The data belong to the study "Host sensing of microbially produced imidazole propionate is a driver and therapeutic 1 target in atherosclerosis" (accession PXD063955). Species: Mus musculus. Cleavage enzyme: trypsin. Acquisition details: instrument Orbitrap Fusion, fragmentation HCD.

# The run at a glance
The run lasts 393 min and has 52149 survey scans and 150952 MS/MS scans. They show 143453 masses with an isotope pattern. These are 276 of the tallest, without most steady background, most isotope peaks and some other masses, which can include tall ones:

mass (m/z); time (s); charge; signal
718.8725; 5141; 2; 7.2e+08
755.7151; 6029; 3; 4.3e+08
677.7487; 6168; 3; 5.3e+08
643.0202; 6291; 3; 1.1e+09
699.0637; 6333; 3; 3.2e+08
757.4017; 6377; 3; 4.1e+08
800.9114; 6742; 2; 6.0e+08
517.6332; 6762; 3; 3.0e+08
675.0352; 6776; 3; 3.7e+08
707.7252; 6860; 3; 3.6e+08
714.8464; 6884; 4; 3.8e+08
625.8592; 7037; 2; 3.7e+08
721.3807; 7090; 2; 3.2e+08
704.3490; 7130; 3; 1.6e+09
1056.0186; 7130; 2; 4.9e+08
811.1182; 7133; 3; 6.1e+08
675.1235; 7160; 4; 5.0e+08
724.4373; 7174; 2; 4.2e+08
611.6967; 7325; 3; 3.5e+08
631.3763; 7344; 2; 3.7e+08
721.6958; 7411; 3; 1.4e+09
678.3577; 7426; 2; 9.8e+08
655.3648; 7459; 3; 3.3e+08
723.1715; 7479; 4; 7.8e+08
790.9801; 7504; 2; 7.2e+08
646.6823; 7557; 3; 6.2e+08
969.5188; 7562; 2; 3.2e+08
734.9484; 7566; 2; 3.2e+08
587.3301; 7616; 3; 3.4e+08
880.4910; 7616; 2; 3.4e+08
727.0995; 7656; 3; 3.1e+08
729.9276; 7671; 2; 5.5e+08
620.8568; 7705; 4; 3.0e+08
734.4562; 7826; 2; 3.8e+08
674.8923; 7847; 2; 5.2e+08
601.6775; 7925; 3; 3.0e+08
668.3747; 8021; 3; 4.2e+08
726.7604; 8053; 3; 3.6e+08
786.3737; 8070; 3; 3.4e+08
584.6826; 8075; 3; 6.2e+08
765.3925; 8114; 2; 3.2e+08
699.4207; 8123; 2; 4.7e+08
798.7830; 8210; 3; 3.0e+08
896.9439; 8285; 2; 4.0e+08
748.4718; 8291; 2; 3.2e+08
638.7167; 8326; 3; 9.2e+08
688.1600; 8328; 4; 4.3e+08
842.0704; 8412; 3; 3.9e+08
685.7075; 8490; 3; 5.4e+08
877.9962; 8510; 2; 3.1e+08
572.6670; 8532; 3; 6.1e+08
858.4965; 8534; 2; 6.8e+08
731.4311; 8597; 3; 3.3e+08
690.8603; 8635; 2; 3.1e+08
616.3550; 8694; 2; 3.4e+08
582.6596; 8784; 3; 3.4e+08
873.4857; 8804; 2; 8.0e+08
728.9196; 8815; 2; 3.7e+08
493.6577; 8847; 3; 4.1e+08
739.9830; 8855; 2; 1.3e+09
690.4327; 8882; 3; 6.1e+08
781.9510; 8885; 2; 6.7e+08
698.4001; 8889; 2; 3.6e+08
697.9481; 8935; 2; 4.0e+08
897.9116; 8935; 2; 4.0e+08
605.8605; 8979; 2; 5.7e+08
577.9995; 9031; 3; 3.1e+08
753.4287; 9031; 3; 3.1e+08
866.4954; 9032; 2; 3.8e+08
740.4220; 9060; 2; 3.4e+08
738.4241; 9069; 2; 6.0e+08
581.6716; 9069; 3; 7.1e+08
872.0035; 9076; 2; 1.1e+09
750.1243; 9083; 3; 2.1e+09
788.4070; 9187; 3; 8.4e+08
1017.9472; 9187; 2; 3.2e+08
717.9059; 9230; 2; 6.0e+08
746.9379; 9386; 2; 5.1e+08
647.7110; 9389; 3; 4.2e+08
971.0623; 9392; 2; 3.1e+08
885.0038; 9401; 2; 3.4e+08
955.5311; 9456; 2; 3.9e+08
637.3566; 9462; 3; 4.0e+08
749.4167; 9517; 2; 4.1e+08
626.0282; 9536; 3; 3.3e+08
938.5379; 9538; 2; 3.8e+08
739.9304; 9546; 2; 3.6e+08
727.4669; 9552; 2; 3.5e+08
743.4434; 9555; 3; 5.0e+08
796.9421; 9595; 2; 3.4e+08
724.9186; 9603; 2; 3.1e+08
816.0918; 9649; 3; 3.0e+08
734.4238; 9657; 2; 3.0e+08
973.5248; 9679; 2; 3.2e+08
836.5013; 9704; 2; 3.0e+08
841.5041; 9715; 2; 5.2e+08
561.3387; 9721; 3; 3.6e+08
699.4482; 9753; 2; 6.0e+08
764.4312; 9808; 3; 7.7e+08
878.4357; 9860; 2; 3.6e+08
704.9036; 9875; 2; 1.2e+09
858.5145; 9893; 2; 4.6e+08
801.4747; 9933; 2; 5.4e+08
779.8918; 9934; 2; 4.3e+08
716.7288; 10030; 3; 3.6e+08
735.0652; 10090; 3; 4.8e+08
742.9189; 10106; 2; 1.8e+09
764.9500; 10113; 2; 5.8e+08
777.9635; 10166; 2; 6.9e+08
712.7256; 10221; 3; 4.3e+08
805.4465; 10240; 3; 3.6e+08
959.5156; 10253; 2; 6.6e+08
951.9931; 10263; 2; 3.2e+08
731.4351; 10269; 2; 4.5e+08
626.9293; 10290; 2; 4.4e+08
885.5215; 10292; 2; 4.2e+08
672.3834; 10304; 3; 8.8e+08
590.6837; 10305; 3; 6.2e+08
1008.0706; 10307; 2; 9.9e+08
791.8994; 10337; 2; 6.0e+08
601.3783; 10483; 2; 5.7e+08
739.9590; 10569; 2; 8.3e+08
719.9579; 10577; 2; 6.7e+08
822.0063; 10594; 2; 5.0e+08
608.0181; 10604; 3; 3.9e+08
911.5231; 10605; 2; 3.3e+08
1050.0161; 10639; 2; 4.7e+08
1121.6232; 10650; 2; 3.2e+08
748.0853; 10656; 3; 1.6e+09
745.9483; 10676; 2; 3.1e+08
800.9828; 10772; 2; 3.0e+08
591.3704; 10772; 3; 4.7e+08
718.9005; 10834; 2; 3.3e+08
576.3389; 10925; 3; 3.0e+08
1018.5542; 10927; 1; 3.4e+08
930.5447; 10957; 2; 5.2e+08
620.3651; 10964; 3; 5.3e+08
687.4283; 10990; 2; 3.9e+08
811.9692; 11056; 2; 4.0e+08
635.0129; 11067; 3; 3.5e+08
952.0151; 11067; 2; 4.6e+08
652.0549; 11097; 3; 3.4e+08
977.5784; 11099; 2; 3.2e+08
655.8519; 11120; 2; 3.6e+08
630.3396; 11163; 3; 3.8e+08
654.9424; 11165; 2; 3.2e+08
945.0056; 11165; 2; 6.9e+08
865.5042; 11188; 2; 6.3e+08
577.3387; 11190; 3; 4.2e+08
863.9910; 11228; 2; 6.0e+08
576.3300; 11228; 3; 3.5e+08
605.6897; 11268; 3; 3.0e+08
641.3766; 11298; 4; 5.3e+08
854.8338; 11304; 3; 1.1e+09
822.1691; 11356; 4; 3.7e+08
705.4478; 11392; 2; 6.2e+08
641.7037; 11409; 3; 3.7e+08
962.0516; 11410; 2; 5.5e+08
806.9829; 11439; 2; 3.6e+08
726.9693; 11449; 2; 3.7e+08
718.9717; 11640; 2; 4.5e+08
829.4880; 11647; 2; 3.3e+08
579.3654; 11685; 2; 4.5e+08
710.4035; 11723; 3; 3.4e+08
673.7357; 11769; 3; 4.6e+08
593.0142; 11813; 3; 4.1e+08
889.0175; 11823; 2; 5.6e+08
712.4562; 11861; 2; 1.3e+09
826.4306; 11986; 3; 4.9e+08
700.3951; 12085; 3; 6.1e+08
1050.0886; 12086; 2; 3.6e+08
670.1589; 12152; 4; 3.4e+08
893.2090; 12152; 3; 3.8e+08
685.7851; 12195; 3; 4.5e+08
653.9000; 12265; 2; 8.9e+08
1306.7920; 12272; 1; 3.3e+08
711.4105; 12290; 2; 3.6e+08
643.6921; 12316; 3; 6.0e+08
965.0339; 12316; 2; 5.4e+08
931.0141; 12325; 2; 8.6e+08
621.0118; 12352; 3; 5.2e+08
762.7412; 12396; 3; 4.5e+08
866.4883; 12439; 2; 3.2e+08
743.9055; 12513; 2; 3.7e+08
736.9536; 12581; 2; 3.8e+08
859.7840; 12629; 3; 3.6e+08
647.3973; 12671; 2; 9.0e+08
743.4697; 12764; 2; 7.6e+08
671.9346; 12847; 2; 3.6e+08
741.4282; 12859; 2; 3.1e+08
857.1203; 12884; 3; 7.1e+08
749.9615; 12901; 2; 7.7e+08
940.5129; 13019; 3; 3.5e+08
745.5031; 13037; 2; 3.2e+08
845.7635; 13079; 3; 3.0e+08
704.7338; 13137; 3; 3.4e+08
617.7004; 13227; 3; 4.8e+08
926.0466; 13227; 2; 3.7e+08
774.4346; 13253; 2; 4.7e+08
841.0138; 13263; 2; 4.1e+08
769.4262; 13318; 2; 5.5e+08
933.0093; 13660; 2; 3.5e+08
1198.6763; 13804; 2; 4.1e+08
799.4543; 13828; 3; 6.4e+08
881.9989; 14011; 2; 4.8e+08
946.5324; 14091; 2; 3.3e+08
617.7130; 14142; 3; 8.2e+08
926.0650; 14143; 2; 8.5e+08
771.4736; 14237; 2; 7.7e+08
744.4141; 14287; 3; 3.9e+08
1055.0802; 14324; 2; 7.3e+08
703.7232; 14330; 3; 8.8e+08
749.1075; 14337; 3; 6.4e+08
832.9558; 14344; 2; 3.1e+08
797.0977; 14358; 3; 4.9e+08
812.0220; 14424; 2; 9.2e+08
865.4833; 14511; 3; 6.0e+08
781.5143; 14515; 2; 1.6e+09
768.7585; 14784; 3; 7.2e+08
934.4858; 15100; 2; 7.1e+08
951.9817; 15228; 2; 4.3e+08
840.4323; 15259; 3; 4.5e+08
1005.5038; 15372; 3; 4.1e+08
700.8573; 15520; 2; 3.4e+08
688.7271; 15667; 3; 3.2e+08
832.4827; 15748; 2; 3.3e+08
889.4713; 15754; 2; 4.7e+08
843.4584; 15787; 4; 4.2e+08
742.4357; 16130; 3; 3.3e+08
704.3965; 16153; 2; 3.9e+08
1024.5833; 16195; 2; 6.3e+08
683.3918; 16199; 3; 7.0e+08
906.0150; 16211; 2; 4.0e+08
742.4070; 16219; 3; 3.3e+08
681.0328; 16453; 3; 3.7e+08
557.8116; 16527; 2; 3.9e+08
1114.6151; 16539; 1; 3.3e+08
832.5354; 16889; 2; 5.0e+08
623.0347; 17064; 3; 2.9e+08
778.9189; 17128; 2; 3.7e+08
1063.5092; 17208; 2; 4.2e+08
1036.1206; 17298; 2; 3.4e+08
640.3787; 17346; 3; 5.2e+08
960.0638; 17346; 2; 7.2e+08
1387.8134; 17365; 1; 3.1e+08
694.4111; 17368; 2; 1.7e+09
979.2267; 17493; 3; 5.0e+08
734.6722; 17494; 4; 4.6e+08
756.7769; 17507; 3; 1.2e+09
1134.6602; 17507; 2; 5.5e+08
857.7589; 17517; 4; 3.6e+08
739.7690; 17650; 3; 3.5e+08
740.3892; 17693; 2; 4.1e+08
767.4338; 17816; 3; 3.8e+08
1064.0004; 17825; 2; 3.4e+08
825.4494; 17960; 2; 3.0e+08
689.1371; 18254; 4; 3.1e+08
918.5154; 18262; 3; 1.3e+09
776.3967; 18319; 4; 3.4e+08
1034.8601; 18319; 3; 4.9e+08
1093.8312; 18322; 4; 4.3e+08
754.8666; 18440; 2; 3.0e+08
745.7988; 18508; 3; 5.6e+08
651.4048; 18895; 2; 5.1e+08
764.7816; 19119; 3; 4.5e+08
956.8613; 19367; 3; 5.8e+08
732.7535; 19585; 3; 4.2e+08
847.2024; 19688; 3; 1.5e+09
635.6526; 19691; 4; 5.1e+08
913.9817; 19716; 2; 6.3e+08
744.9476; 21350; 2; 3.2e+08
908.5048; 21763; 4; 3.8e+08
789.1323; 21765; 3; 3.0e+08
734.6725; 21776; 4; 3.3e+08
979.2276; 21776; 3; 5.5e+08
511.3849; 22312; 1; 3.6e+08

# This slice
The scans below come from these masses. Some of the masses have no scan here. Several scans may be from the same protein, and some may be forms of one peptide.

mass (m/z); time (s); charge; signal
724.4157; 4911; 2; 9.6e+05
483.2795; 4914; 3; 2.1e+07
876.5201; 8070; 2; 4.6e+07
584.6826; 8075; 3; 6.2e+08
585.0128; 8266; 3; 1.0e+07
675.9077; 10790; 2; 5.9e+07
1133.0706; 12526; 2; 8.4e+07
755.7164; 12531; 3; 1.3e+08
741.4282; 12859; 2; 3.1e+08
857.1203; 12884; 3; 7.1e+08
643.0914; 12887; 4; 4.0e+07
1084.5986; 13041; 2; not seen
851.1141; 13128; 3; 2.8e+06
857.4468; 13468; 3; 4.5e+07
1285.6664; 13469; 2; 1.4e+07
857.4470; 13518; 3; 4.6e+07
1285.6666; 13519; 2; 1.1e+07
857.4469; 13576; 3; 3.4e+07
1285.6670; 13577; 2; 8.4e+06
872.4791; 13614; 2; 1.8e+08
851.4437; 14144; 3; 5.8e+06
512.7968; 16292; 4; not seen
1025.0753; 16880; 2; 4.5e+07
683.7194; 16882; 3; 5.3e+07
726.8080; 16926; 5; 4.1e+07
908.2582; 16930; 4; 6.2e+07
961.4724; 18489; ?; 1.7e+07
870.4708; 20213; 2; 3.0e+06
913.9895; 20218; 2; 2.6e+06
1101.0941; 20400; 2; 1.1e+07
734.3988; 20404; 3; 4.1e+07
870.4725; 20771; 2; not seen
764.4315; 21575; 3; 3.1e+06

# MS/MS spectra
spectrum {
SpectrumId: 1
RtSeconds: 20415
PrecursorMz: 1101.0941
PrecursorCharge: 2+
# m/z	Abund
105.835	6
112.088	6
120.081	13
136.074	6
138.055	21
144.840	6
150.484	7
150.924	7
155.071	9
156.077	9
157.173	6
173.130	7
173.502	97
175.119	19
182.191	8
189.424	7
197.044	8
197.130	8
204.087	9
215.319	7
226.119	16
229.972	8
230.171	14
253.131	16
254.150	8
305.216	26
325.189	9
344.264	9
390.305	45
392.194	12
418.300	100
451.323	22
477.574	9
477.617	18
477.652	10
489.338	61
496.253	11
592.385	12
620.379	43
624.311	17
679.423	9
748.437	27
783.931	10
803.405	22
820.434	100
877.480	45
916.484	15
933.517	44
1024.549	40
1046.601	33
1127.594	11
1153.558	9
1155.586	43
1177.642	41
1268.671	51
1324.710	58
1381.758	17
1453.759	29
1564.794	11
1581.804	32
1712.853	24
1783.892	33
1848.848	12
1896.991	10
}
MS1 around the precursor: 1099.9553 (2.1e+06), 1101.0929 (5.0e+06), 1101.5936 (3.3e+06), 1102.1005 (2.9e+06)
Top hit: (tmtpro)-LAMQEFMILPVGASSFR [confident, 99%]
Peak annotations: 112.09 [R-NH3 immonium]; 120.08 [F immonium]; 175.12 [y1]; 197.13 [internal PV]; 254.15 [internal PVG]; 305.22 [cleaved tag]; 325.19 [internal PVGA]; 390.31 [a1]; 392.19 [y3-NH3]; 418.30 [b1]; 489.34 [b2]; 496.25 [y4]; 592.39 [a3]; 620.38 [b3]; 624.31 [y6]; 748.44 [b4]; 803.41 [y8-NH3]; 820.43 [y8]; 877.48 [b5]; 916.48 [y9-NH3]; 933.52 [y9]; 1024.55 [b6]; 1046.60 [y10]; 1127.59 [a7]; 1155.59 [b7]; 1177.64 [y11]; 1268.67 [b8]; 1324.71 [y12]; 1381.76 [b9]; 1453.76 [y13]; 1564.79 [y14-NH3]; 1581.80 [y14]; 1712.85 [y15]; 1783.89 [y16]

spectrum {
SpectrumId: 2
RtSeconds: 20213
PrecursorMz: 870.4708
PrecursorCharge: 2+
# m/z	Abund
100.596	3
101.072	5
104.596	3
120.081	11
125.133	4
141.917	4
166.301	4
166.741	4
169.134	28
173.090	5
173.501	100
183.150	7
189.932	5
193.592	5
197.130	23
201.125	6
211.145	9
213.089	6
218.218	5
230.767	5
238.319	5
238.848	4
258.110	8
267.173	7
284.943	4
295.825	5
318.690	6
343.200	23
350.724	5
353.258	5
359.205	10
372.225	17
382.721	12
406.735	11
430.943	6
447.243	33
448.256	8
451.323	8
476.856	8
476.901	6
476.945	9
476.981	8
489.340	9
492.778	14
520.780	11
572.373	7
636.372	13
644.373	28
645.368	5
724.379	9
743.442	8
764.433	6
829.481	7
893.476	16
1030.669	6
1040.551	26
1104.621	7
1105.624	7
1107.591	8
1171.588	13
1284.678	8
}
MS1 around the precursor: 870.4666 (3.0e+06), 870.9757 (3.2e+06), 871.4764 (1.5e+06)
Top hit: (tmtpro)-LAM(ox)QEFMILPVGA [confident, 99%]
Peak annotations: 101.07 [Q immonium]; 120.08 [F immonium]; 343.20 [y4]; 489.34 [b2]; 572.37 [b3-CH4SO]; 636.37 [b3]; 764.43 [b4]; 829.48 [b5-CH4SO]; 893.48 [b5]; 1040.55 [b6]; 1107.59 [b7-CH4SO]; 1171.59 [b7]; 1284.68 [b8]

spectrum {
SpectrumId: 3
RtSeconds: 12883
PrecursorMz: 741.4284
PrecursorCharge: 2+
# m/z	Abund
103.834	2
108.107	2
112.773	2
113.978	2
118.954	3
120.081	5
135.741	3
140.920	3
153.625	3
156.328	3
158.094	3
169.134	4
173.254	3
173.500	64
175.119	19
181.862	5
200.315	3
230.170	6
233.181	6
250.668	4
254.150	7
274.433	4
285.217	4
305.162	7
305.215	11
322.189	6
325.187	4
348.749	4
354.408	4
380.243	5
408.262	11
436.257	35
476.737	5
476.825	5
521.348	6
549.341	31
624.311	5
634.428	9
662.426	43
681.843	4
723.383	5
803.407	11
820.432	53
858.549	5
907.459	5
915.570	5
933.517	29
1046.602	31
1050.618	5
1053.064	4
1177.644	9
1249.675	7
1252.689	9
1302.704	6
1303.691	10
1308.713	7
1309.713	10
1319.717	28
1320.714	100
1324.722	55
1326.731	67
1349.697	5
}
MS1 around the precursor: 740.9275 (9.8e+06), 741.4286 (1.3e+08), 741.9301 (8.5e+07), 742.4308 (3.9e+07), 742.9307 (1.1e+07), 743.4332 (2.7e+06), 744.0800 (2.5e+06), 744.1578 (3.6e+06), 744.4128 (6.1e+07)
Relative to scan 1, the neutral mass is about 719.33 Da lighter. Shared peaks include scan 1's y1, y6, y8, y9 and y10. Shifted by that mass: that scan's b7 to 436.26 (b1 here), b8 to 549.34 (b2 here), b9 to 662.43 (b3 here).
Top hit: (tmtpro)-MILPVGASSFR [confident, 99%]
Peak annotations: 120.08 [F immonium]; 158.09 [y1-NH3]; 175.12 [y1]; 254.15 [internal PVG]; 305.16 [y2-NH3]; 305.22 [cleaved tag]; 322.19 [y2]; 325.19 [internal PVGA]; 408.26 [a1]; 436.26 [b1]; 521.35 [a2]; 549.34 [b2]; 624.31 [y6]; 634.43 [a3]; 662.43 [b3]; 723.38 [y7]; 803.41 [y8-NH3]; 820.43 [y8]; 858.55 [b5]; 915.57 [b6]; 933.52 [y9]; 1046.60 [y10]

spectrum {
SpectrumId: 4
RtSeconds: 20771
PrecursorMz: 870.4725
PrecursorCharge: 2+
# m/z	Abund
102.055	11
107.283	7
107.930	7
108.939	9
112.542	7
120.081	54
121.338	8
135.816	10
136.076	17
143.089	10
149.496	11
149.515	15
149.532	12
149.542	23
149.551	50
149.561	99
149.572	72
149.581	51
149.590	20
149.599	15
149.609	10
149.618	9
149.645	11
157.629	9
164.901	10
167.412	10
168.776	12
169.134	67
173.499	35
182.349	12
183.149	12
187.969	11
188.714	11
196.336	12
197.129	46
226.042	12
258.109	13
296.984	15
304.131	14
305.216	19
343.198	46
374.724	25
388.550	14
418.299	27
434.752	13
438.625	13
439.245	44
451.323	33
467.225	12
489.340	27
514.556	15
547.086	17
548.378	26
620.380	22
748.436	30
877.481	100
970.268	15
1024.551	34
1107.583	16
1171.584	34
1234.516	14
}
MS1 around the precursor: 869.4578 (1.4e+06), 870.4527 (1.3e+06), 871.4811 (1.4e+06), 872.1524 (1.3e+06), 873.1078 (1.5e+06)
The same precursor as scan 2, but 9 min later. A modification may sit on another residue here, which would move the fragments between the two sites. The peaks in common include that scan's b2, b7 and y4.
Top hit: (tmtpro)-LAMQEFM(ox)ILPVGA [confident, 99%]
Peak annotations: 102.06 [E immonium]; 120.08 [F immonium]; 305.22 [cleaved tag]; 343.20 [y4]; 418.30 [b1]; 489.34 [b2]; 620.38 [b3]; 748.44 [b4]; 877.48 [b5]; 1024.55 [b6]; 1107.58 [b7-CH4SO]; 1171.58 [b7]

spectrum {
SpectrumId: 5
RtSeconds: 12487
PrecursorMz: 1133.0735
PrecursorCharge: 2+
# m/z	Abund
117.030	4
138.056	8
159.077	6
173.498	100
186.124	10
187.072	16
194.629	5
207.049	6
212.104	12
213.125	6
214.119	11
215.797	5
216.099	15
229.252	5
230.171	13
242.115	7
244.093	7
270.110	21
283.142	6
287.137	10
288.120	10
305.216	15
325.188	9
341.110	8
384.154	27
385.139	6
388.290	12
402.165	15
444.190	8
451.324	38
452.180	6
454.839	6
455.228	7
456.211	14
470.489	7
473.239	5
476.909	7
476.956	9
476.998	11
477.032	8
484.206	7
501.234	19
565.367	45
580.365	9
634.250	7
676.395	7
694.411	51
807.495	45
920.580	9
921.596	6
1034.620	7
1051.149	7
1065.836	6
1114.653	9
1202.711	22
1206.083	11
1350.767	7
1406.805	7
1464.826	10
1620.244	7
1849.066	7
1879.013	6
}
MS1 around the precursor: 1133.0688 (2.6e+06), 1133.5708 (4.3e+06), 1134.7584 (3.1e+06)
Top hit: DATNVGDEGGFAPNILENK(tmtpro) [confident, 99%]
Peak annotations: 159.08 [a2]; 186.12 [internal NV-CO]; 187.07 [b2]; 212.10 [internal PN]; 214.12 [internal NV]; 216.10 [internal TN]; 244.09 [internal EN]; 270.11 [b3-H2O]; 283.14 [internal APN]; 287.14 [internal ATN]; 288.12 [b3]; 305.22 [cleaved tag]; 325.19 [internal PNI]; 384.15 [b4-H2O]; 385.14 [b4-NH3]; 402.17 [b4]; 451.32 [y1]; 473.24 [a5]; 484.21 [b5-NH3]; 501.23 [b5]; 565.37 [y2]; 676.40 [y3-H2O]; 694.41 [y3]; 807.50 [y4]; 920.58 [y5]; 1034.62 [y6]; 1114.65 [y7-NH3]; 1202.71 [y8]; 1406.81 [y10]

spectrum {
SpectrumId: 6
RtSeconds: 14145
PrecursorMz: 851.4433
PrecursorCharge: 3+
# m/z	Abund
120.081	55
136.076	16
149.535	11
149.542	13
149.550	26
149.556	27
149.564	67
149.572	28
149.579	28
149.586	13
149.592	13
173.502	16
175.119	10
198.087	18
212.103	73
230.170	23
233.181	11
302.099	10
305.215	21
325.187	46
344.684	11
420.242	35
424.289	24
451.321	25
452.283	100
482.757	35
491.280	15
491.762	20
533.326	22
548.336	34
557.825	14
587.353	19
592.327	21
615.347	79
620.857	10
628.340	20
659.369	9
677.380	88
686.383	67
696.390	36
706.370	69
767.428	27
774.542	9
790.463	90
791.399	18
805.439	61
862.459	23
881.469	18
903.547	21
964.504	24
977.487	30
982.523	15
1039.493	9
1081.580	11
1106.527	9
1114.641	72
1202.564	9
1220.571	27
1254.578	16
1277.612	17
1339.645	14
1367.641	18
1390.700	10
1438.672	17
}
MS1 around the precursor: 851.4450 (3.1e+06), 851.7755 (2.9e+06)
Top hit: (tmtpro)-DATNVGDEGGFAPNILEN(-nh3)K(tmtpro) [leaning, 75%]
Peak annotations: 120.08 [F immonium]; 212.10 [internal PN]; 302.10 [internal GDE]; 305.22 [cleaved tag]; 325.19 [internal PNI]; 420.24 [b1]; 451.32 [y1]; 491.28 [b2]; 548.34 [y2]; 557.83 [y7++]; 592.33 [b3]; 659.37 [y3-H2O]; 677.38 [y3]; 686.38 [y10-H2O++]; 706.37 [b4]; 790.46 [y4]; 805.44 [b5]; 862.46 [b6]; 903.55 [y5]; 977.49 [b7]; 1106.53 [b8]; 1114.64 [y7]; 1202.56 [b10-H2O]; 1220.57 [b10]; 1339.65 [a11]; 1367.64 [b11]; 1438.67 [b12]

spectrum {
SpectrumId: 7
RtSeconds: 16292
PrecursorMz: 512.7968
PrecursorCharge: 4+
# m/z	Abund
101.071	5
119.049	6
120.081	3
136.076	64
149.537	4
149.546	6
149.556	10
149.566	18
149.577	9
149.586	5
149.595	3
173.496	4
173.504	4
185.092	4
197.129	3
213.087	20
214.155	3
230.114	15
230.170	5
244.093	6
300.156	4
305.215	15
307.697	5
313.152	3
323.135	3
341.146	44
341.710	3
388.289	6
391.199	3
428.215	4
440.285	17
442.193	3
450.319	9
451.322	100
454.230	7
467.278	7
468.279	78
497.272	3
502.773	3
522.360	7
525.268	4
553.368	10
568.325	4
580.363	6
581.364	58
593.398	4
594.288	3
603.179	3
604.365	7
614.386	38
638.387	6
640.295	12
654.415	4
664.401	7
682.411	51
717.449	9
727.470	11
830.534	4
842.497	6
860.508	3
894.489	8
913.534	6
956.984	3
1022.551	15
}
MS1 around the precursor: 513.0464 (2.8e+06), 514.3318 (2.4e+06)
Top hit: (tmtpro)-YITPDQLADLYK(tmtpro) [confident, 99%]
Peak annotations: 101.07 [Q immonium]; 136.08 [Y immonium]; 185.09 [internal PD-CO]; 213.09 [internal PD]; 244.09 [internal DQ]; 300.16 [internal LAD]; 305.22 [cleaved tag]; 307.70 [y2++]; 341.15 [internal PDQ]; 428.22 [internal DQLA]; 440.29 [a1]; 442.19 [internal TPDQ]; 451.32 [y1]; 454.23 [internal PDQL]; 468.28 [b1]; 525.27 [internal PDQLA]; 553.37 [a2]; 581.36 [b2]; 614.39 [y2]; 640.30 [internal PDQLAD]; 654.42 [a3]; 664.40 [b3-H2O]; 682.41 [b3]; 727.47 [y3]; 842.50 [y4]; 894.49 [b5]; 913.53 [y5]; 1022.55 [b6]

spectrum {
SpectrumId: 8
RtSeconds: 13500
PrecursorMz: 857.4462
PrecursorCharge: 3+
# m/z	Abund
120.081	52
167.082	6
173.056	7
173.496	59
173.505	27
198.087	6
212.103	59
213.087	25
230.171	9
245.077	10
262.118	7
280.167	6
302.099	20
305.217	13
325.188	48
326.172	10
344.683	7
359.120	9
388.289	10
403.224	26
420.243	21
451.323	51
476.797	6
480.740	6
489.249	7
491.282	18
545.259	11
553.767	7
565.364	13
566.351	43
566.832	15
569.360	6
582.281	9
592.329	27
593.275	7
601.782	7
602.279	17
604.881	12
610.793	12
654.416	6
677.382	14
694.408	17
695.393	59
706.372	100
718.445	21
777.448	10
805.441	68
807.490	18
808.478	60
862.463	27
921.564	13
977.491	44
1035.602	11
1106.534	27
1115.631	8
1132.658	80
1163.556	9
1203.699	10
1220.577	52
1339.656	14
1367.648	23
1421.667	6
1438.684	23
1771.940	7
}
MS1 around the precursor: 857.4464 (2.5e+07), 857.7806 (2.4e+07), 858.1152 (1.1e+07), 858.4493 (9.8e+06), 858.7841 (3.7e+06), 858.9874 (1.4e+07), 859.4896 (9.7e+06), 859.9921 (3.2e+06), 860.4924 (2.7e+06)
Top hit: (tmtpro)-DATNVGDEGGFAPNILEN(deam)K(tmtpro) [confident, 99%]
Peak annotations: 120.08 [F immonium]; 173.06 [internal GD]; 212.10 [internal PN]; 245.08 [internal DE]; 262.12 [internal GGF]; 302.10 [internal GDE]; 305.22 [cleaved tag]; 325.19 [internal PNI]; 359.12 [internal GDEG]; 420.24 [b1]; 451.32 [y1]; 491.28 [b2]; 566.35 [y2]; 566.83 [y7++]; 592.33 [b3]; 677.38 [y3-H2O]; 695.39 [y3]; 706.37 [b4]; 777.45 [a5]; 805.44 [b5]; 808.48 [y4]; 862.46 [b6]; 921.56 [y5]; 977.49 [b7]; 1035.60 [y6]; 1106.53 [b8]; 1115.63 [y7-NH3]; 1132.66 [y7]; 1163.56 [b9]; 1203.70 [y8]; 1220.58 [b10]; 1339.66 [a11]; 1367.65 [b11]; 1421.67 [b12-NH3]; 1438.68 [b12]

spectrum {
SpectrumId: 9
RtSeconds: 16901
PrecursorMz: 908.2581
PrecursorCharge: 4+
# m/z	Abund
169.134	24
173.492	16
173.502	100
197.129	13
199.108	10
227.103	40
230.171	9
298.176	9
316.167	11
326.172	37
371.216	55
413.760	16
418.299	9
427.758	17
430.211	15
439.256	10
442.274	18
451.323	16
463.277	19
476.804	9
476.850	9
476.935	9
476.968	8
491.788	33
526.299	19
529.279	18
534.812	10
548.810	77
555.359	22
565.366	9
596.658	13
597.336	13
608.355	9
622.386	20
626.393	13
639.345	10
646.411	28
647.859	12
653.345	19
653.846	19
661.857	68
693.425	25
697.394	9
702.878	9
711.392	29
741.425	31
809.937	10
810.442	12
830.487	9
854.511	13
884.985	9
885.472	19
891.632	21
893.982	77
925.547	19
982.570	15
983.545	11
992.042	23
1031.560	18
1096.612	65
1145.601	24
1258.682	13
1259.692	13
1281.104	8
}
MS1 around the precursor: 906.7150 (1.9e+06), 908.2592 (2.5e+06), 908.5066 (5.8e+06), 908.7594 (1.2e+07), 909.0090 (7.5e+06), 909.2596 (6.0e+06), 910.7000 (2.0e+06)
Top hit: (tmtpro)-HIADLAGNPEVILPVPAFNVINGGSHAGNK(tmtpro) [confident, 99%]
Peak annotations: 169.13 [internal PV-CO]; 197.13 [internal PV]; 199.11 [internal PE-CO]; 227.10 [internal PE]; 316.17 [internal PAF]; 326.17 [internal PEV]; 371.22 [b4++]; 427.76 [b5++]; 430.21 [internal PAFN]; 439.26 [internal PEVI]; 442.27 [b1]; 451.32 [y1]; 463.28 [b6++]; 491.79 [b7++]; 529.28 [internal PAFNV]; 548.81 [b8++]; 555.36 [b2]; 565.37 [y2]; 597.34 [b9++]; 622.39 [y3]; 626.39 [b3]; 653.35 [b10-NH3++]; 653.85 [b10-NH3++ M+1]; 661.86 [b10++]; 693.43 [y4]; 702.88 [b11-NH3++]; 711.39 [b11++]; 741.43 [b4]; 809.94 [y13++]; 810.44 [y13++ M+1]; 830.49 [y5]; 854.51 [b5]; 884.99 [y15-H2O++]; 885.47 [y15-NH3++]; 893.98 [y15++]; 925.55 [b6]; 982.57 [b7]; 992.04 [y17++]; 1031.56 [y8]; 1096.61 [b8]; 1145.60 [y9]; 1258.68 [y10]; 1259.69 [y10 M+1]

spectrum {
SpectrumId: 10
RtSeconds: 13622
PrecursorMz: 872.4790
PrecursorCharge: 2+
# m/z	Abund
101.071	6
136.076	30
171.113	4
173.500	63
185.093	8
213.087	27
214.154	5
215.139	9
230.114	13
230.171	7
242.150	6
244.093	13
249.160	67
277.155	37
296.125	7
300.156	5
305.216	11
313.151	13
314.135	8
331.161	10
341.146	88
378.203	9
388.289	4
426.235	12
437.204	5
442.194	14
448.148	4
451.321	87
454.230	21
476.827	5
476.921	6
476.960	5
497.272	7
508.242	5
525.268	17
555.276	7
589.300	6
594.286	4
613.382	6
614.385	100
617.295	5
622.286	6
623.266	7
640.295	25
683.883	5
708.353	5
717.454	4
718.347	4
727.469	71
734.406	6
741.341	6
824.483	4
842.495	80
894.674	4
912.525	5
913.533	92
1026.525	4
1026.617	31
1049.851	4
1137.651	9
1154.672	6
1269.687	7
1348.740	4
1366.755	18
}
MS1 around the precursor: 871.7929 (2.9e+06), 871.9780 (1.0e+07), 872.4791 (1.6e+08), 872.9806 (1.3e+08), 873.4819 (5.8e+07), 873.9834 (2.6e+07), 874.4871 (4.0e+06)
Against scan 7, this peptide measures about 304.21 Da lighter. Shared peaks include scan 7's y1, y2, y3, y4 and y5. Moved by the same mass: that scan's b2 to 277.16, b3 to 378.20, b6 to 718.35.
Top hit: YITPDQLADLYK(tmtpro) [confident, 99%]
Peak annotations: 101.07 [Q immonium]; 136.08 [Y immonium]; 185.09 [internal PD-CO]; 213.09 [internal PD]; 214.15 [internal QL-CO]; 215.14 [internal IT]; 242.15 [internal QL]; 244.09 [internal DQ]; 249.16 [a2]; 277.16 [b2]; 296.13 [internal TPD-H2O]; 300.16 [internal LAD]; 305.22 [cleaved tag]; 314.14 [internal TPD]; 341.15 [internal PDQ]; 378.20 [b3]; 442.19 [internal TPDQ]; 451.32 [y1]; 454.23 [internal PDQL]; 525.27 [internal PDQLA]; 614.39 [y2]; 640.30 [internal PDQLAD]; 683.88 [y9++]; 718.35 [b6]; 727.47 [y3]; 734.41 [y10++]; 824.48 [y4-H2O]; 842.50 [y4]; 913.53 [y5]; 1026.62 [y6]; 1137.65 [y7-NH3]; 1154.67 [y7]; 1348.74 [y9-H2O]; 1366.76 [y9]

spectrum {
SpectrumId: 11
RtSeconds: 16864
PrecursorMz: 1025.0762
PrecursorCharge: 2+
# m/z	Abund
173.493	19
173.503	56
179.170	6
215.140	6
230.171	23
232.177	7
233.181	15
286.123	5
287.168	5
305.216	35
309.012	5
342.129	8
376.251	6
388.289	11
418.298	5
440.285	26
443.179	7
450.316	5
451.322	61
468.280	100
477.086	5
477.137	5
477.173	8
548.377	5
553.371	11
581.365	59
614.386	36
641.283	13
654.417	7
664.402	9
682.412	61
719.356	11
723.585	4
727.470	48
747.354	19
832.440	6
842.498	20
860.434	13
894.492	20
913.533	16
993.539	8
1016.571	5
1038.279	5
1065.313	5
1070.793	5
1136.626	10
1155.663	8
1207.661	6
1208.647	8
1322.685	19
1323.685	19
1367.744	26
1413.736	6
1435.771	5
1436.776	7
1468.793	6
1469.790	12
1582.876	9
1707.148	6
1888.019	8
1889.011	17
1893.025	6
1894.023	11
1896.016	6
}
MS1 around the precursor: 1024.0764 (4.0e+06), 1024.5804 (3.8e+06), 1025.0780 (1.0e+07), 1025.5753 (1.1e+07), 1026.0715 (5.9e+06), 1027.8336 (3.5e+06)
Against scan 7, the neutral mass is about 0.98 Da heavier. Recurring here: that scan's b2, b3, b5, y1, y2, y3, y4 and y5.
Top hit: (tmtpro)-YITPDQ(deam)LADLYK(tmtpro) [fairly confident, 95%]
Peak annotations: 215.14 [internal IT]; 305.22 [cleaved tag]; 342.13 [internal PDQ(deam)]; 440.29 [a1]; 443.18 [internal TPDQ(deam)]; 451.32 [y1]; 468.28 [b1]; 553.37 [a2]; 581.37 [b2]; 614.39 [y2]; 641.28 [internal PDQ(deam)LAD]; 654.42 [a3]; 664.40 [b3-H2O]; 682.41 [b3]; 727.47 [y3]; 842.50 [y4]; 894.49 [b5]; 913.53 [y5]; 1016.57 [prec-NH3++]; 1136.63 [b7]; 1155.66 [y7]; 1207.66 [b8]; 1322.69 [b9]; 1323.69 [b9 M+1]; 1367.74 [y9]; 1435.77 [b10]; 1436.78 [b10 M+1]; 1468.79 [y10]

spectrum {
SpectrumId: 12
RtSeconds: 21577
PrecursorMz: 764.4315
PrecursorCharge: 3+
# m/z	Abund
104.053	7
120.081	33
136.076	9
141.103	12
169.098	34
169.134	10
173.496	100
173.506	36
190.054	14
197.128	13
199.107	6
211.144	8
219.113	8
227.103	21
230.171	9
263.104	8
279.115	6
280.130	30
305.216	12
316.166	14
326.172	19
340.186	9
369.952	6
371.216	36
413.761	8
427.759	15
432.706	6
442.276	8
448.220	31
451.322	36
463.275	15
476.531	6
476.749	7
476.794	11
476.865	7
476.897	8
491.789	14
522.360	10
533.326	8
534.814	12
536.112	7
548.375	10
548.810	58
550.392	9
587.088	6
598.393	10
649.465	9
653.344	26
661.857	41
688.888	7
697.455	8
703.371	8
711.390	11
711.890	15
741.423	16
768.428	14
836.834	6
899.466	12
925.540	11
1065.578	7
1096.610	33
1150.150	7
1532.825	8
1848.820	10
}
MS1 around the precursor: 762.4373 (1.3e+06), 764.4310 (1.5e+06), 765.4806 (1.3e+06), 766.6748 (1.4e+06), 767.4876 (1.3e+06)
Relative to scan 9, this peptide measures about 1338.73 Da lighter. The peaks in common include scan 9's b5++, b6, b6++, b7++, b8, b8++, b10++ and b11++.
Top hit: (tmtpro)-HIADLAGNPEVILPVPAFN [confident, 99%]
Peak annotations: 120.08 [F immonium]; 263.10 [y2-NH3]; 280.13 [y2]; 305.22 [cleaved tag]; 316.17 [internal PAF]; 326.17 [internal PEV]; 371.22 [b4++]; 427.76 [b5++]; 442.28 [b1]; 448.22 [y4]; 463.28 [b6++]; 491.79 [b7++]; 548.81 [b8++]; 653.34 [b10-NH3++]; 661.86 [b10++]; 711.39 [b11++]; 711.89 [b11++ M+1]; 741.42 [b4]; 925.54 [b6]; 1096.61 [b8]

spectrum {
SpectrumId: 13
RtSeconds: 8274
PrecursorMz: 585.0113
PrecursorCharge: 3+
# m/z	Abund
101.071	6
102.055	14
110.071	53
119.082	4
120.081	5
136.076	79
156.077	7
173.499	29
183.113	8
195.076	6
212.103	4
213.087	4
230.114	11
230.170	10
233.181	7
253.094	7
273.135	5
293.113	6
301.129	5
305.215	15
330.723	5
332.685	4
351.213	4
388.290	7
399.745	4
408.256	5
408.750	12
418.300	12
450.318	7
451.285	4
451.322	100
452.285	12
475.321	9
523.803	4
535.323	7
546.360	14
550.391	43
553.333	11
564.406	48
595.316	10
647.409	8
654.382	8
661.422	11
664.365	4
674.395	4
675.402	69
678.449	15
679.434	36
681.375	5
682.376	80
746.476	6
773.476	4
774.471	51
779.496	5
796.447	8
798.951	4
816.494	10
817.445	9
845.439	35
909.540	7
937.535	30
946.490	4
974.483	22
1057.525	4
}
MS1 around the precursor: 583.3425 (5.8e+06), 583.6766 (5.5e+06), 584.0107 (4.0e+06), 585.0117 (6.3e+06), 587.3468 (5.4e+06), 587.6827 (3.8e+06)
Top hit: (tmtpro)-IGAEVYHN(deam)LK(tmtpro) [fairly confident, 95%]
Peak annotations: 102.06 [E immonium]; 110.07 [H immonium]; 136.08 [Y immonium]; 253.09 [internal HN(deam)]; 273.14 [internal YH-CO]; 301.13 [internal YH]; 305.22 [cleaved tag]; 408.75 [y4++]; 418.30 [b1]; 451.32 [y1]; 475.32 [b2]; 546.36 [b3]; 564.41 [y2]; 595.32 [b8++]; 647.41 [a4]; 661.42 [y3-H2O]; 675.40 [b4]; 679.43 [y3]; 746.48 [a5]; 774.47 [b5]; 816.49 [y4]; 909.54 [a6]; 937.54 [b6]

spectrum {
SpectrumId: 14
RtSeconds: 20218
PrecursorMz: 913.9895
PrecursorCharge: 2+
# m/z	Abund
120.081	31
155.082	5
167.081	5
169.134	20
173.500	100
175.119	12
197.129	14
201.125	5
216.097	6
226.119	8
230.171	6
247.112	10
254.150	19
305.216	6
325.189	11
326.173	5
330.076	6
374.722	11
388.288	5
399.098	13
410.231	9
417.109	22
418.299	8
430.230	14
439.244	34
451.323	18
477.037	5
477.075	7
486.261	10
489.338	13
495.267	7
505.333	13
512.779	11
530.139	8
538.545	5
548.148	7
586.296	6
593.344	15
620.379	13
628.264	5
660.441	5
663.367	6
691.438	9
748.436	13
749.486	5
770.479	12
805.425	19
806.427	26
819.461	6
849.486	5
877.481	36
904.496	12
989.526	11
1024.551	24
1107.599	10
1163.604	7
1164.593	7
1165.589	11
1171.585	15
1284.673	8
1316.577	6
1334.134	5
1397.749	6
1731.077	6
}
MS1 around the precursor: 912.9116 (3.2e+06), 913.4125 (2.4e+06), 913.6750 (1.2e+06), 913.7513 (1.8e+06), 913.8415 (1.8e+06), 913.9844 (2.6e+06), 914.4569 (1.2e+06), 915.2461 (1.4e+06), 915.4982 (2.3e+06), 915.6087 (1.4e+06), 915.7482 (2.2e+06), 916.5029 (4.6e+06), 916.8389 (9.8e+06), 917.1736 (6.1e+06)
Relative to scan 4, this peptide measures about 87.03 Da heavier. The peaks in common include that scan's b1, b2, b3, b4, b5, b6 and b7. Shifted by that mass: that scan's y4 to 430.23 (y5 here).
Top hit: (tmtpro)-LAMQEFM(ox)ILPVGAS [confident, 99%]
Peak annotations: 120.08 [F immonium]; 216.10 [y3-H2O]; 254.15 [internal PVG]; 305.22 [cleaved tag]; 325.19 [internal PVGA]; 418.30 [b1]; 430.23 [y5]; 489.34 [b2]; 620.38 [b3]; 748.44 [b4]; 849.49 [a5]; 877.48 [b5]; 1024.55 [b6]; 1171.59 [b7]; 1284.67 [b8]; 1397.75 [b9]

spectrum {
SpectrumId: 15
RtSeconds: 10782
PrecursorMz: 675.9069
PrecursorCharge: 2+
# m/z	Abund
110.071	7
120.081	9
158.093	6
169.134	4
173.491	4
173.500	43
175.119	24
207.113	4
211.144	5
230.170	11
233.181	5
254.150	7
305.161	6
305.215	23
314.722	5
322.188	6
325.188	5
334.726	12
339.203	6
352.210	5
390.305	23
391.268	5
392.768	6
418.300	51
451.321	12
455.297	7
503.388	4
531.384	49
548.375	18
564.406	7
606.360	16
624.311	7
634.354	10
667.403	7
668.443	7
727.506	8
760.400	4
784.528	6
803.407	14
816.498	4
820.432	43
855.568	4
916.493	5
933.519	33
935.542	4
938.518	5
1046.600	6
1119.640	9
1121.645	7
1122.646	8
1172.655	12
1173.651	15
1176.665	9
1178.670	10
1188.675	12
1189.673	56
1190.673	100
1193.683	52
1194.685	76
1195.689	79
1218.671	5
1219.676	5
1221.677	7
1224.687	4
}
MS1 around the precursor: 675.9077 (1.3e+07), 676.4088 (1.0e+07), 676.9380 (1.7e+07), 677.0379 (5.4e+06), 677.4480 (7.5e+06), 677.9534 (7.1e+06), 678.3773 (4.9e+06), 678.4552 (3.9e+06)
Compared with scan 3, this peptide measures about 131.04 Da lighter. The peaks in common include scan 3's y1, y2, y6, y8 and y9. Shifted by that mass: that scan's b2 to 418.30 (b1 here), b3 to 531.38 (b2 here), b5 to 727.51 (b4 here), b6 to 784.53 (b5 here).
Top hit: (tmtpro)-ILPVGASSFR [confident, 99%]
Peak annotations: 120.08 [F immonium]; 158.09 [y1-NH3]; 175.12 [y1]; 254.15 [internal PVG]; 305.16 [y2-NH3]; 305.22 [cleaved tag]; 322.19 [y2]; 325.19 [internal PVGA]; 390.31 [a1]; 418.30 [b1]; 503.39 [a2]; 531.38 [b2]; 624.31 [y6]; 727.51 [b4]; 784.53 [b5]; 803.41 [y8-NH3]; 820.43 [y8]; 855.57 [b6]; 916.49 [y9-NH3]; 933.52 [y9]

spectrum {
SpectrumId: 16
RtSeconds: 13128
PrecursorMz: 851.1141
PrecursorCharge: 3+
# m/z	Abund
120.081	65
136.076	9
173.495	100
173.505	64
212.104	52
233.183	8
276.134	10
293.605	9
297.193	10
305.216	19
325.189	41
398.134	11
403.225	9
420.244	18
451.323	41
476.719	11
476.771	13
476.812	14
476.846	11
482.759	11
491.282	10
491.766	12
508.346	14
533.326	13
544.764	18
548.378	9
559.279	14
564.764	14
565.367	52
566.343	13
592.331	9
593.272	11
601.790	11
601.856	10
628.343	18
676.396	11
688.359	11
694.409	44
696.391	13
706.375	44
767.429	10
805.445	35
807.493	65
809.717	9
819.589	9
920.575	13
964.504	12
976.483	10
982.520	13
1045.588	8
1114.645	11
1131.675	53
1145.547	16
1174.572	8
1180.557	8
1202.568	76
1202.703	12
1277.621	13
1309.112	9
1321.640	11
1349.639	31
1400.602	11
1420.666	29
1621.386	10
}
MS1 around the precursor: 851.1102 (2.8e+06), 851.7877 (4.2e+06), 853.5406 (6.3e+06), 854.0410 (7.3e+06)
Against scan 5, this peptide measures about 286.19 Da heavier. Shared peaks include scan 5's y1, y2, y3, y4, y5 and y8.
Top hit: (tmtpro)-DATNVGD(-h2o)EGGFAPNILENK(tmtpro) [leaning, 75%]; else (tmtpro)-DATNVGDE(-h2o)GGFAPNILENK(tmtpro) [doubtful, 15%]
Peak annotations for the first candidate: 120.08 [F immonium]; 212.10 [internal PN]; 276.13 [internal GFA]; 305.22 [cleaved tag]; 325.19 [internal PNI]; 420.24 [b1]; 451.32 [y1]; 491.28 [b2]; 565.37 [y2]; 566.34 [y7++]; 592.33 [b3]; 601.86 [y8++]; 676.40 [y3-H2O]; 688.36 [b4-H2O]; 694.41 [y3]; 706.38 [b4]; 805.45 [b5]; 807.49 [y4]; 920.58 [y5]; 1114.65 [y7-NH3]; 1131.68 [y7]; 1145.55 [b9]; 1174.57 [a10]; 1202.57 [b10]; 1202.70 [y8]; 1321.64 [a11]; 1349.64 [b11]; 1420.67 [b12]

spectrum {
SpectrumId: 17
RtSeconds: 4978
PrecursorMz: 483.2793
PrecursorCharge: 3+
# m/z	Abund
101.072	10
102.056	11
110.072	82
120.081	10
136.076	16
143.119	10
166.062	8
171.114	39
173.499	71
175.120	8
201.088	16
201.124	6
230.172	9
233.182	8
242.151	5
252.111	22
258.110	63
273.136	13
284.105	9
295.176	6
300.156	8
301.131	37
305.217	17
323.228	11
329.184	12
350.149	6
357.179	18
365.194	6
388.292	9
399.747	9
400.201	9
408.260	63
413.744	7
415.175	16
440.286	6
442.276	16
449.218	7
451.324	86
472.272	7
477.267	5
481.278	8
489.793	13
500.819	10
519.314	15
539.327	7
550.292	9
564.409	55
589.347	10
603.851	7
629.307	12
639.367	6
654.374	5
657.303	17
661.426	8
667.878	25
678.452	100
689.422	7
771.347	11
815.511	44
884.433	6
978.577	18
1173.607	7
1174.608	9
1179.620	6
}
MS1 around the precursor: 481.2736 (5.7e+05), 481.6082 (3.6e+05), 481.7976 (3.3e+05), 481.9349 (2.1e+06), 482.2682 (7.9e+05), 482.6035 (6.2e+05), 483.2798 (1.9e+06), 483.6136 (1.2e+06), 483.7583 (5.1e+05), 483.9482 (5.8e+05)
Top hit: IGAEVYHNLK(tmtpro) [confident, 99%]
Peak annotations: 102.06 [E immonium]; 110.07 [H immonium]; 136.08 [Y immonium]; 143.12 [a2]; 171.11 [b2]; 201.09 [internal AE]; 242.15 [b3]; 252.11 [internal HN]; 258.11 [internal GAE]; 273.14 [internal YH-CO]; 300.16 [internal AEV]; 301.13 [internal YH]; 305.22 [cleaved tag]; 357.18 [internal GAEV]; 365.19 [internal HNL]; 399.75 [y4-NH3++]; 400.20 [internal VYH]; 408.26 [y4++]; 415.18 [internal YHN]; 451.32 [y1]; 481.28 [y5-NH3++]; 489.79 [y5++]; 539.33 [y6++]; 564.41 [y2]; 603.85 [y7++]; 639.37 [y8++]; 661.43 [y3-NH3]; 667.88 [y9++]; 678.45 [y3]; 815.51 [y4]; 884.43 [b8]; 978.58 [y5]

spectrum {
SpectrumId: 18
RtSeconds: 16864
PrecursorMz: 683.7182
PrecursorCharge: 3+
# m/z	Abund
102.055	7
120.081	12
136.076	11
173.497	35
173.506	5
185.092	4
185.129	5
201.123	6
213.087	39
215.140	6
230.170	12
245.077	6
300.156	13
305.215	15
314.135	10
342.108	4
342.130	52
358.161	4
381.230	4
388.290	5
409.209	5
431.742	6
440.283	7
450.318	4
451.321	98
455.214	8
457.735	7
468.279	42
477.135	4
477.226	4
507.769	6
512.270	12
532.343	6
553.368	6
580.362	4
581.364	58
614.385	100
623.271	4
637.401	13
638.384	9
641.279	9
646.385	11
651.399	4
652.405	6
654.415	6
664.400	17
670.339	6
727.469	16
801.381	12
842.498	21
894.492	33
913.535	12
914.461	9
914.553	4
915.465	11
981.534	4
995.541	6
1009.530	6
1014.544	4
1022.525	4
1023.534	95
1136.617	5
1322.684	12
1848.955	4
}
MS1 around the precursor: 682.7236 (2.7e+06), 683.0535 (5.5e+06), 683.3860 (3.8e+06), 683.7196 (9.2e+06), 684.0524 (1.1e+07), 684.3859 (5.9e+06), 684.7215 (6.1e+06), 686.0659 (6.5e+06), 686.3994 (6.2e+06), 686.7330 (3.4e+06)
The same neutral mass as scan 11, at another charge and at about the same time. Recurring here: that scan's b5, b7, b9, y1, y2, y3, y4 and y5.
Top hit: (tmtpro)-YITPDQ(deam)LADLYK(tmtpro) [confident, 99%]
Peak annotations: 136.08 [Y immonium]; 185.09 [internal PD-CO]; 185.13 [internal LA]; 213.09 [internal PD]; 215.14 [internal IT]; 245.08 [internal DQ(deam)]; 300.16 [internal LAD]; 305.22 [cleaved tag]; 314.14 [internal TPD]; 342.13 [internal PDQ(deam)]; 358.16 [internal DQ(deam)L]; 440.28 [a1]; 451.32 [y1]; 455.21 [internal PDQ(deam)L]; 468.28 [b1]; 553.37 [a2]; 581.36 [b2]; 614.39 [y2]; 641.28 [internal PDQ(deam)LAD]; 654.42 [a3]; 664.40 [b3-H2O]; 727.47 [y3]; 842.50 [y4]; 894.49 [b5]; 913.54 [y5]; 995.54 [a6]; 1023.53 [b6]; 1136.62 [b7]; 1322.68 [b9]

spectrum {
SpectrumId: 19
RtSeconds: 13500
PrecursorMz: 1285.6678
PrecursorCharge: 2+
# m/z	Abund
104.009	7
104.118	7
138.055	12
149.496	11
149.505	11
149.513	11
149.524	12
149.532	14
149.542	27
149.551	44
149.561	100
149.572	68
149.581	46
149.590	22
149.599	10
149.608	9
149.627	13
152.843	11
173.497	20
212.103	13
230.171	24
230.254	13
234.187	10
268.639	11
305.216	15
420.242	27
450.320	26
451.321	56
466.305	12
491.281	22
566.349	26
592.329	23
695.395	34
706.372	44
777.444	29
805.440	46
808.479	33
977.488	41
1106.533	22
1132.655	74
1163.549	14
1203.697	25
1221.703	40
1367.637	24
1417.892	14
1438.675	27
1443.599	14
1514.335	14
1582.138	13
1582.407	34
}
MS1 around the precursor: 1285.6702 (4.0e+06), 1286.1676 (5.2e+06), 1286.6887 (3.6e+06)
Same neutral mass as scan 8, at another charge and at about the same time. Recurring here: scan 8's b11, b12, y1, y2, y3, y4, y7 and y8.
Top hit: (tmtpro)-DATNVGDEGGFAPNILEN(deam)K(tmtpro) [confident, 99%]
Peak annotations: 212.10 [internal PN]; 305.22 [cleaved tag]; 420.24 [b1]; 451.32 [y1]; 491.28 [b2]; 566.35 [y2]; 592.33 [b3]; 695.40 [y3]; 706.37 [b4]; 777.44 [a5]; 805.44 [b5]; 808.48 [y4]; 977.49 [b7]; 1106.53 [b8]; 1132.66 [y7]; 1163.55 [b9]; 1203.70 [y8]; 1367.64 [b11]; 1438.68 [b12]

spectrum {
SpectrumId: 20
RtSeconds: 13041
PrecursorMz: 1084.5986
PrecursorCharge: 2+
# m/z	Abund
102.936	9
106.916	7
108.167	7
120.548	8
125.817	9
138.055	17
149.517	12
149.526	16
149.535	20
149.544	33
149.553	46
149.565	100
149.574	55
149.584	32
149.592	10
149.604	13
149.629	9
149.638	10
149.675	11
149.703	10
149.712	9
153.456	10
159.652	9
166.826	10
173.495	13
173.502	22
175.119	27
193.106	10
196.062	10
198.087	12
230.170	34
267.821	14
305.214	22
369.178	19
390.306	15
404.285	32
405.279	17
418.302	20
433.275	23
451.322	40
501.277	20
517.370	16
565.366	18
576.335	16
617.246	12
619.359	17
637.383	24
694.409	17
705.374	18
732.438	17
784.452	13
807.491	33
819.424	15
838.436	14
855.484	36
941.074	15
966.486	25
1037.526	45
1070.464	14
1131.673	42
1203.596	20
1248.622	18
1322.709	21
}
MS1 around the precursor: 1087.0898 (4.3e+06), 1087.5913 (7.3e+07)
Relative to scan 5, this peptide measures about 96.95 Da lighter. The peaks in common include that scan's y1, y2, y3 and y4. Shifted by that mass: scan 5's b5 to 404.29 (b1 here).
Top hit: (tmtpro)-VGDEGGFAPNILENK(tmtpro) [confident, 99%]
Peak annotations: 305.21 [cleaved tag]; 404.29 [b1]; 451.32 [y1]; 565.37 [y2]; 576.34 [b3]; 694.41 [y3]; 705.37 [b4]; 807.49 [y4]; 819.42 [b6]; 966.49 [b7]; 1037.53 [b8]; 1131.67 [y7]; 1248.62 [b10]

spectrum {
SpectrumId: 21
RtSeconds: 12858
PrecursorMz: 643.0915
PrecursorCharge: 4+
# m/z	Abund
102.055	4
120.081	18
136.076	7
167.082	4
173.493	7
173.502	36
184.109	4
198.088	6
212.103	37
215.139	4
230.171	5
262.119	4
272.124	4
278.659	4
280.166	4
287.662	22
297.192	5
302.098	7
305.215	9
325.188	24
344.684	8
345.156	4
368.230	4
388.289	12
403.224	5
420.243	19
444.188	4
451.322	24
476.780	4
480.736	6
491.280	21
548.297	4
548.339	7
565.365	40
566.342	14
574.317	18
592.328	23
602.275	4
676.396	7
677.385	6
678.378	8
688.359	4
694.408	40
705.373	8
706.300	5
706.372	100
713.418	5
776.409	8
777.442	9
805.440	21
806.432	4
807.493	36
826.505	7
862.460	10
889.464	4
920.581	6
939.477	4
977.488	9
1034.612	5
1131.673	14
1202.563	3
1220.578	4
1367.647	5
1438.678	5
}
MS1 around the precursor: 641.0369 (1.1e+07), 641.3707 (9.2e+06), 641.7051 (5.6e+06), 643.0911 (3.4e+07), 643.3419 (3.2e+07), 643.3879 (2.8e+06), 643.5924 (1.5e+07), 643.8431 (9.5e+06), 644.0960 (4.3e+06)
Against scan 5, this peptide measures about 304.20 Da heavier. Recurring here: that scan's y1, y2, y3, y4, y5 and y6. Moved by the same mass: scan 5's b2 to 491.28, b3 to 592.33, b4 to 706.37, b5 to 805.44.
Top hit: (tmtpro)-DATNVGDEGGFAPNILENK(tmtpro) [confident, 99%]
Peak annotations: 102.06 [E immonium]; 120.08 [F immonium]; 184.11 [internal PN-CO]; 212.10 [internal PN]; 262.12 [internal GGF]; 272.12 [internal VGD]; 302.10 [internal GDE]; 305.22 [cleaved tag]; 325.19 [internal PNI]; 420.24 [b1]; 451.32 [y1]; 491.28 [b2]; 548.34 [y2-NH3]; 565.37 [y2]; 566.34 [y7++]; 574.32 [b3-H2O]; 592.33 [b3]; 676.40 [y3-H2O]; 677.39 [y3-NH3]; 678.38 [a4]; 688.36 [b4-H2O]; 694.41 [y3]; 706.37 [b4]; 777.44 [a5]; 805.44 [b5]; 807.49 [y4]; 862.46 [b6]; 920.58 [y5]; 977.49 [b7]; 1034.61 [y6]; 1131.67 [y7]; 1202.56 [b10-H2O]; 1220.58 [b10]; 1367.65 [b11]; 1438.68 [b12]

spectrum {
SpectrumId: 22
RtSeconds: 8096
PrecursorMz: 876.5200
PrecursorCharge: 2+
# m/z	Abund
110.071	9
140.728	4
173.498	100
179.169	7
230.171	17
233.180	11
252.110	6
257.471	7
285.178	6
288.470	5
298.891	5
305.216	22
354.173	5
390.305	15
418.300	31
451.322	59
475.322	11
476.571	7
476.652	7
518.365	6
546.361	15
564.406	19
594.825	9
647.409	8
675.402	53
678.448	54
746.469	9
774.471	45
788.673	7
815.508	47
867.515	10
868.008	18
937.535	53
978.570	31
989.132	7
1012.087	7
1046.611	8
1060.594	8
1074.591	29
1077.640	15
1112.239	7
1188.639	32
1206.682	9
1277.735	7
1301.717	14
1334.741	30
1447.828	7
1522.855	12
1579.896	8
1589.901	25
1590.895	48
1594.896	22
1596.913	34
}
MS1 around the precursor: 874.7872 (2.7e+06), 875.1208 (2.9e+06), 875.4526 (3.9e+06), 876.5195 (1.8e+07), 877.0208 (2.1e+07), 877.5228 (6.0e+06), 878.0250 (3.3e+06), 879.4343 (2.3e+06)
Compared with scan 17, this peptide measures about 304.21 Da heavier. The peaks in common include scan 17's y1, y2, y3, y4 and y5. Shifted by that mass: that scan's b2 to 475.32, b3 to 546.36, b8 to 1188.64.
Top hit: (tmtpro)-IGAEVYHNLK(tmtpro) [confident, 99%]
Peak annotations: 110.07 [H immonium]; 252.11 [internal HN]; 305.22 [cleaved tag]; 390.31 [a1]; 418.30 [b1]; 451.32 [y1]; 475.32 [b2]; 518.37 [a3]; 546.36 [b3]; 564.41 [y2]; 594.83 [b8++]; 647.41 [a4]; 675.40 [b4]; 678.45 [y3]; 774.47 [b5]; 815.51 [y4]; 867.52 [prec-H2O++]; 868.01 [prec-NH3++]; 937.54 [b6]; 978.57 [y5]; 1074.59 [b7]; 1077.64 [y6]; 1188.64 [b8]; 1206.68 [y7]; 1277.74 [y8]; 1301.72 [b9]; 1334.74 [y9]

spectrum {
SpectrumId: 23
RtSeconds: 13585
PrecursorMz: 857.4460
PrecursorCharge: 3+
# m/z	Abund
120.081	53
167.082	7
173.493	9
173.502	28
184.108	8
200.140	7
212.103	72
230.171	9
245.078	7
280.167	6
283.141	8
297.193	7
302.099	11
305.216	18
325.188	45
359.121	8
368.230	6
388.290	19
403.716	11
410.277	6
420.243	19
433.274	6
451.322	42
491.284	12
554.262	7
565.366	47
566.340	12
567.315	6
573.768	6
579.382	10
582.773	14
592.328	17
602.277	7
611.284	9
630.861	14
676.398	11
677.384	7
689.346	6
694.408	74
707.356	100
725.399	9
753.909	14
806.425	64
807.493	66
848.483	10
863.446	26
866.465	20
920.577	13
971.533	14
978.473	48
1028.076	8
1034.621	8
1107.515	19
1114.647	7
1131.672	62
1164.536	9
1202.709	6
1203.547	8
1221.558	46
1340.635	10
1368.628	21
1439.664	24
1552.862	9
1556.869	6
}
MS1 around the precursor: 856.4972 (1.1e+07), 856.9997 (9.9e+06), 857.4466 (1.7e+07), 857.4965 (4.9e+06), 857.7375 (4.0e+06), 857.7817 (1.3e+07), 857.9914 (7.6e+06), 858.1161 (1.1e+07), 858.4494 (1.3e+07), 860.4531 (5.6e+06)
The same precursor as scan 8. A modification may sit on another residue here, which would move the fragments between the two sites. Recurring here: that scan's b1, b2, b3 and y1.
Top hit: (tmtpro)-DATN(deam)VGDEGGFAPNILENK(tmtpro) [confident, 99%]
Peak annotations: 120.08 [F immonium]; 184.11 [internal PN-CO]; 212.10 [internal PN]; 245.08 [internal DE]; 283.14 [internal APN]; 302.10 [internal GDE]; 305.22 [cleaved tag]; 325.19 [internal PNI]; 359.12 [internal GDEG]; 420.24 [b1]; 451.32 [y1]; 491.28 [b2]; 565.37 [y2]; 566.34 [y7++]; 567.32 [internal PNILE]; 592.33 [b3]; 676.40 [y3-H2O]; 677.38 [y3-NH3]; 689.35 [b4-H2O]; 694.41 [y3]; 707.36 [b4]; 806.43 [b5]; 807.49 [y4]; 863.45 [b6]; 920.58 [y5]; 978.47 [b7]; 1034.62 [y6]; 1107.52 [b8]; 1114.65 [y7-NH3]; 1131.67 [y7]; 1164.54 [b9]; 1202.71 [y8]; 1203.55 [b10-H2O]; 1221.56 [b10]; 1340.64 [a11]; 1368.63 [b11]; 1439.66 [b12]

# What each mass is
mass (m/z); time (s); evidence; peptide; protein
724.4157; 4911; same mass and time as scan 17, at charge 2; IGAEVYHNLK(tmtpro); Eno1
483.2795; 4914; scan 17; IGAEVYHNLK(tmtpro); Eno1
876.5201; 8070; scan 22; (tmtpro)-IGAEVYHNLK(tmtpro); Eno1
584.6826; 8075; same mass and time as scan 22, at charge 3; (tmtpro)-IGAEVYHNLK(tmtpro); Eno1
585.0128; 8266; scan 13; (tmtpro)-IGAEVYHN(deam)LK(tmtpro); Eno1
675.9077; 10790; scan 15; (tmtpro)-ILPVGASSFR; Eno1
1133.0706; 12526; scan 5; DATNVGDEGGFAPNILENK(tmtpro); Eno1
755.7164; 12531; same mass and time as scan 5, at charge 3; DATNVGDEGGFAPNILENK(tmtpro); Eno1
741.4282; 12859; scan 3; (tmtpro)-MILPVGASSFR; Eno1
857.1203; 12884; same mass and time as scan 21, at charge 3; (tmtpro)-DATNVGDEGGFAPNILENK(tmtpro); Eno1
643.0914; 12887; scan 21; (tmtpro)-DATNVGDEGGFAPNILENK(tmtpro); Eno1
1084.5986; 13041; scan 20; (tmtpro)-VGDEGGFAPNILENK(tmtpro); Eno1
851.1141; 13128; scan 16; (tmtpro)-DATNVGD(-h2o)EGGFAPNILENK(tmtpro) (site uncertain); Eno1
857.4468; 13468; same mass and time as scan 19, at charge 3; (tmtpro)-DATNVGDEGGFAPNILEN(deam)K(tmtpro); Eno1
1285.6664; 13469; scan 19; (tmtpro)-DATNVGDEGGFAPNILEN(deam)K(tmtpro); Eno1
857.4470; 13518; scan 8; (tmtpro)-DATNVGDEGGFAPNILEN(deam)K(tmtpro); Eno1
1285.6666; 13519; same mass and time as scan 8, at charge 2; (tmtpro)-DATNVGDEGGFAPNILEN(deam)K(tmtpro); Eno1
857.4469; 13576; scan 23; (tmtpro)-DATN(deam)VGDEGGFAPNILENK(tmtpro); Eno1
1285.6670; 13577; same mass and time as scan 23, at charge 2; (tmtpro)-DATN(deam)VGDEGGFAPNILENK(tmtpro); Eno1
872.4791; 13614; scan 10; YITPDQLADLYK(tmtpro); Eno1
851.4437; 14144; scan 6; (tmtpro)-DATNVGDEGGFAPNILEN(-nh3)K(tmtpro) (uncertain); Eno1, if the peptide is right
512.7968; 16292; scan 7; (tmtpro)-YITPDQLADLYK(tmtpro); Eno1
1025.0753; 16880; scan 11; (tmtpro)-YITPDQ(deam)LADLYK(tmtpro); Eno1
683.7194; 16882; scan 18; (tmtpro)-YITPDQ(deam)LADLYK(tmtpro); Eno1
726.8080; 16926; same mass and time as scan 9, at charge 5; (tmtpro)-HIADLAGNPEVILPVPAFNVINGGSHAGNK(tmtpro); Eno1
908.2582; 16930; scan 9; (tmtpro)-HIADLAGNPEVILPVPAFNVINGGSHAGNK(tmtpro); Eno1
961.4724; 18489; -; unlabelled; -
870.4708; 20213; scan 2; (tmtpro)-LAM(ox)QEFMILPVGA; Eno1 (or a close relative)
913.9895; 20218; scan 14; (tmtpro)-LAMQEFM(ox)ILPVGAS; Eno1 (or a close relative)
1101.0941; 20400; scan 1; (tmtpro)-LAMQEFMILPVGASSFR; Eno1
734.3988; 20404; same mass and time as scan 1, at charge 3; (tmtpro)-LAMQEFMILPVGASSFR; Eno1
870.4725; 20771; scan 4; (tmtpro)-LAMQEFM(ox)ILPVGA; Eno1 (or a close relative)
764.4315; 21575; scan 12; (tmtpro)-HIADLAGNPEVILPVPAFN; Eno1

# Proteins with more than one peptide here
- Scans 1, 2, 3, 4, 5, 7, 8, 9, 10, 11, 12, 13, 14, 15, 16, 17, 18, 19, 20, 21, 22 and 23: 11 peptides of Alpha-enolase (Eno1, P17182). These scans cover residues 133-179, 184-193, 203-221 and 270-281 of its 434 residues. 2 of the peptides could also come from a close relative. Scan 6 may belong here too.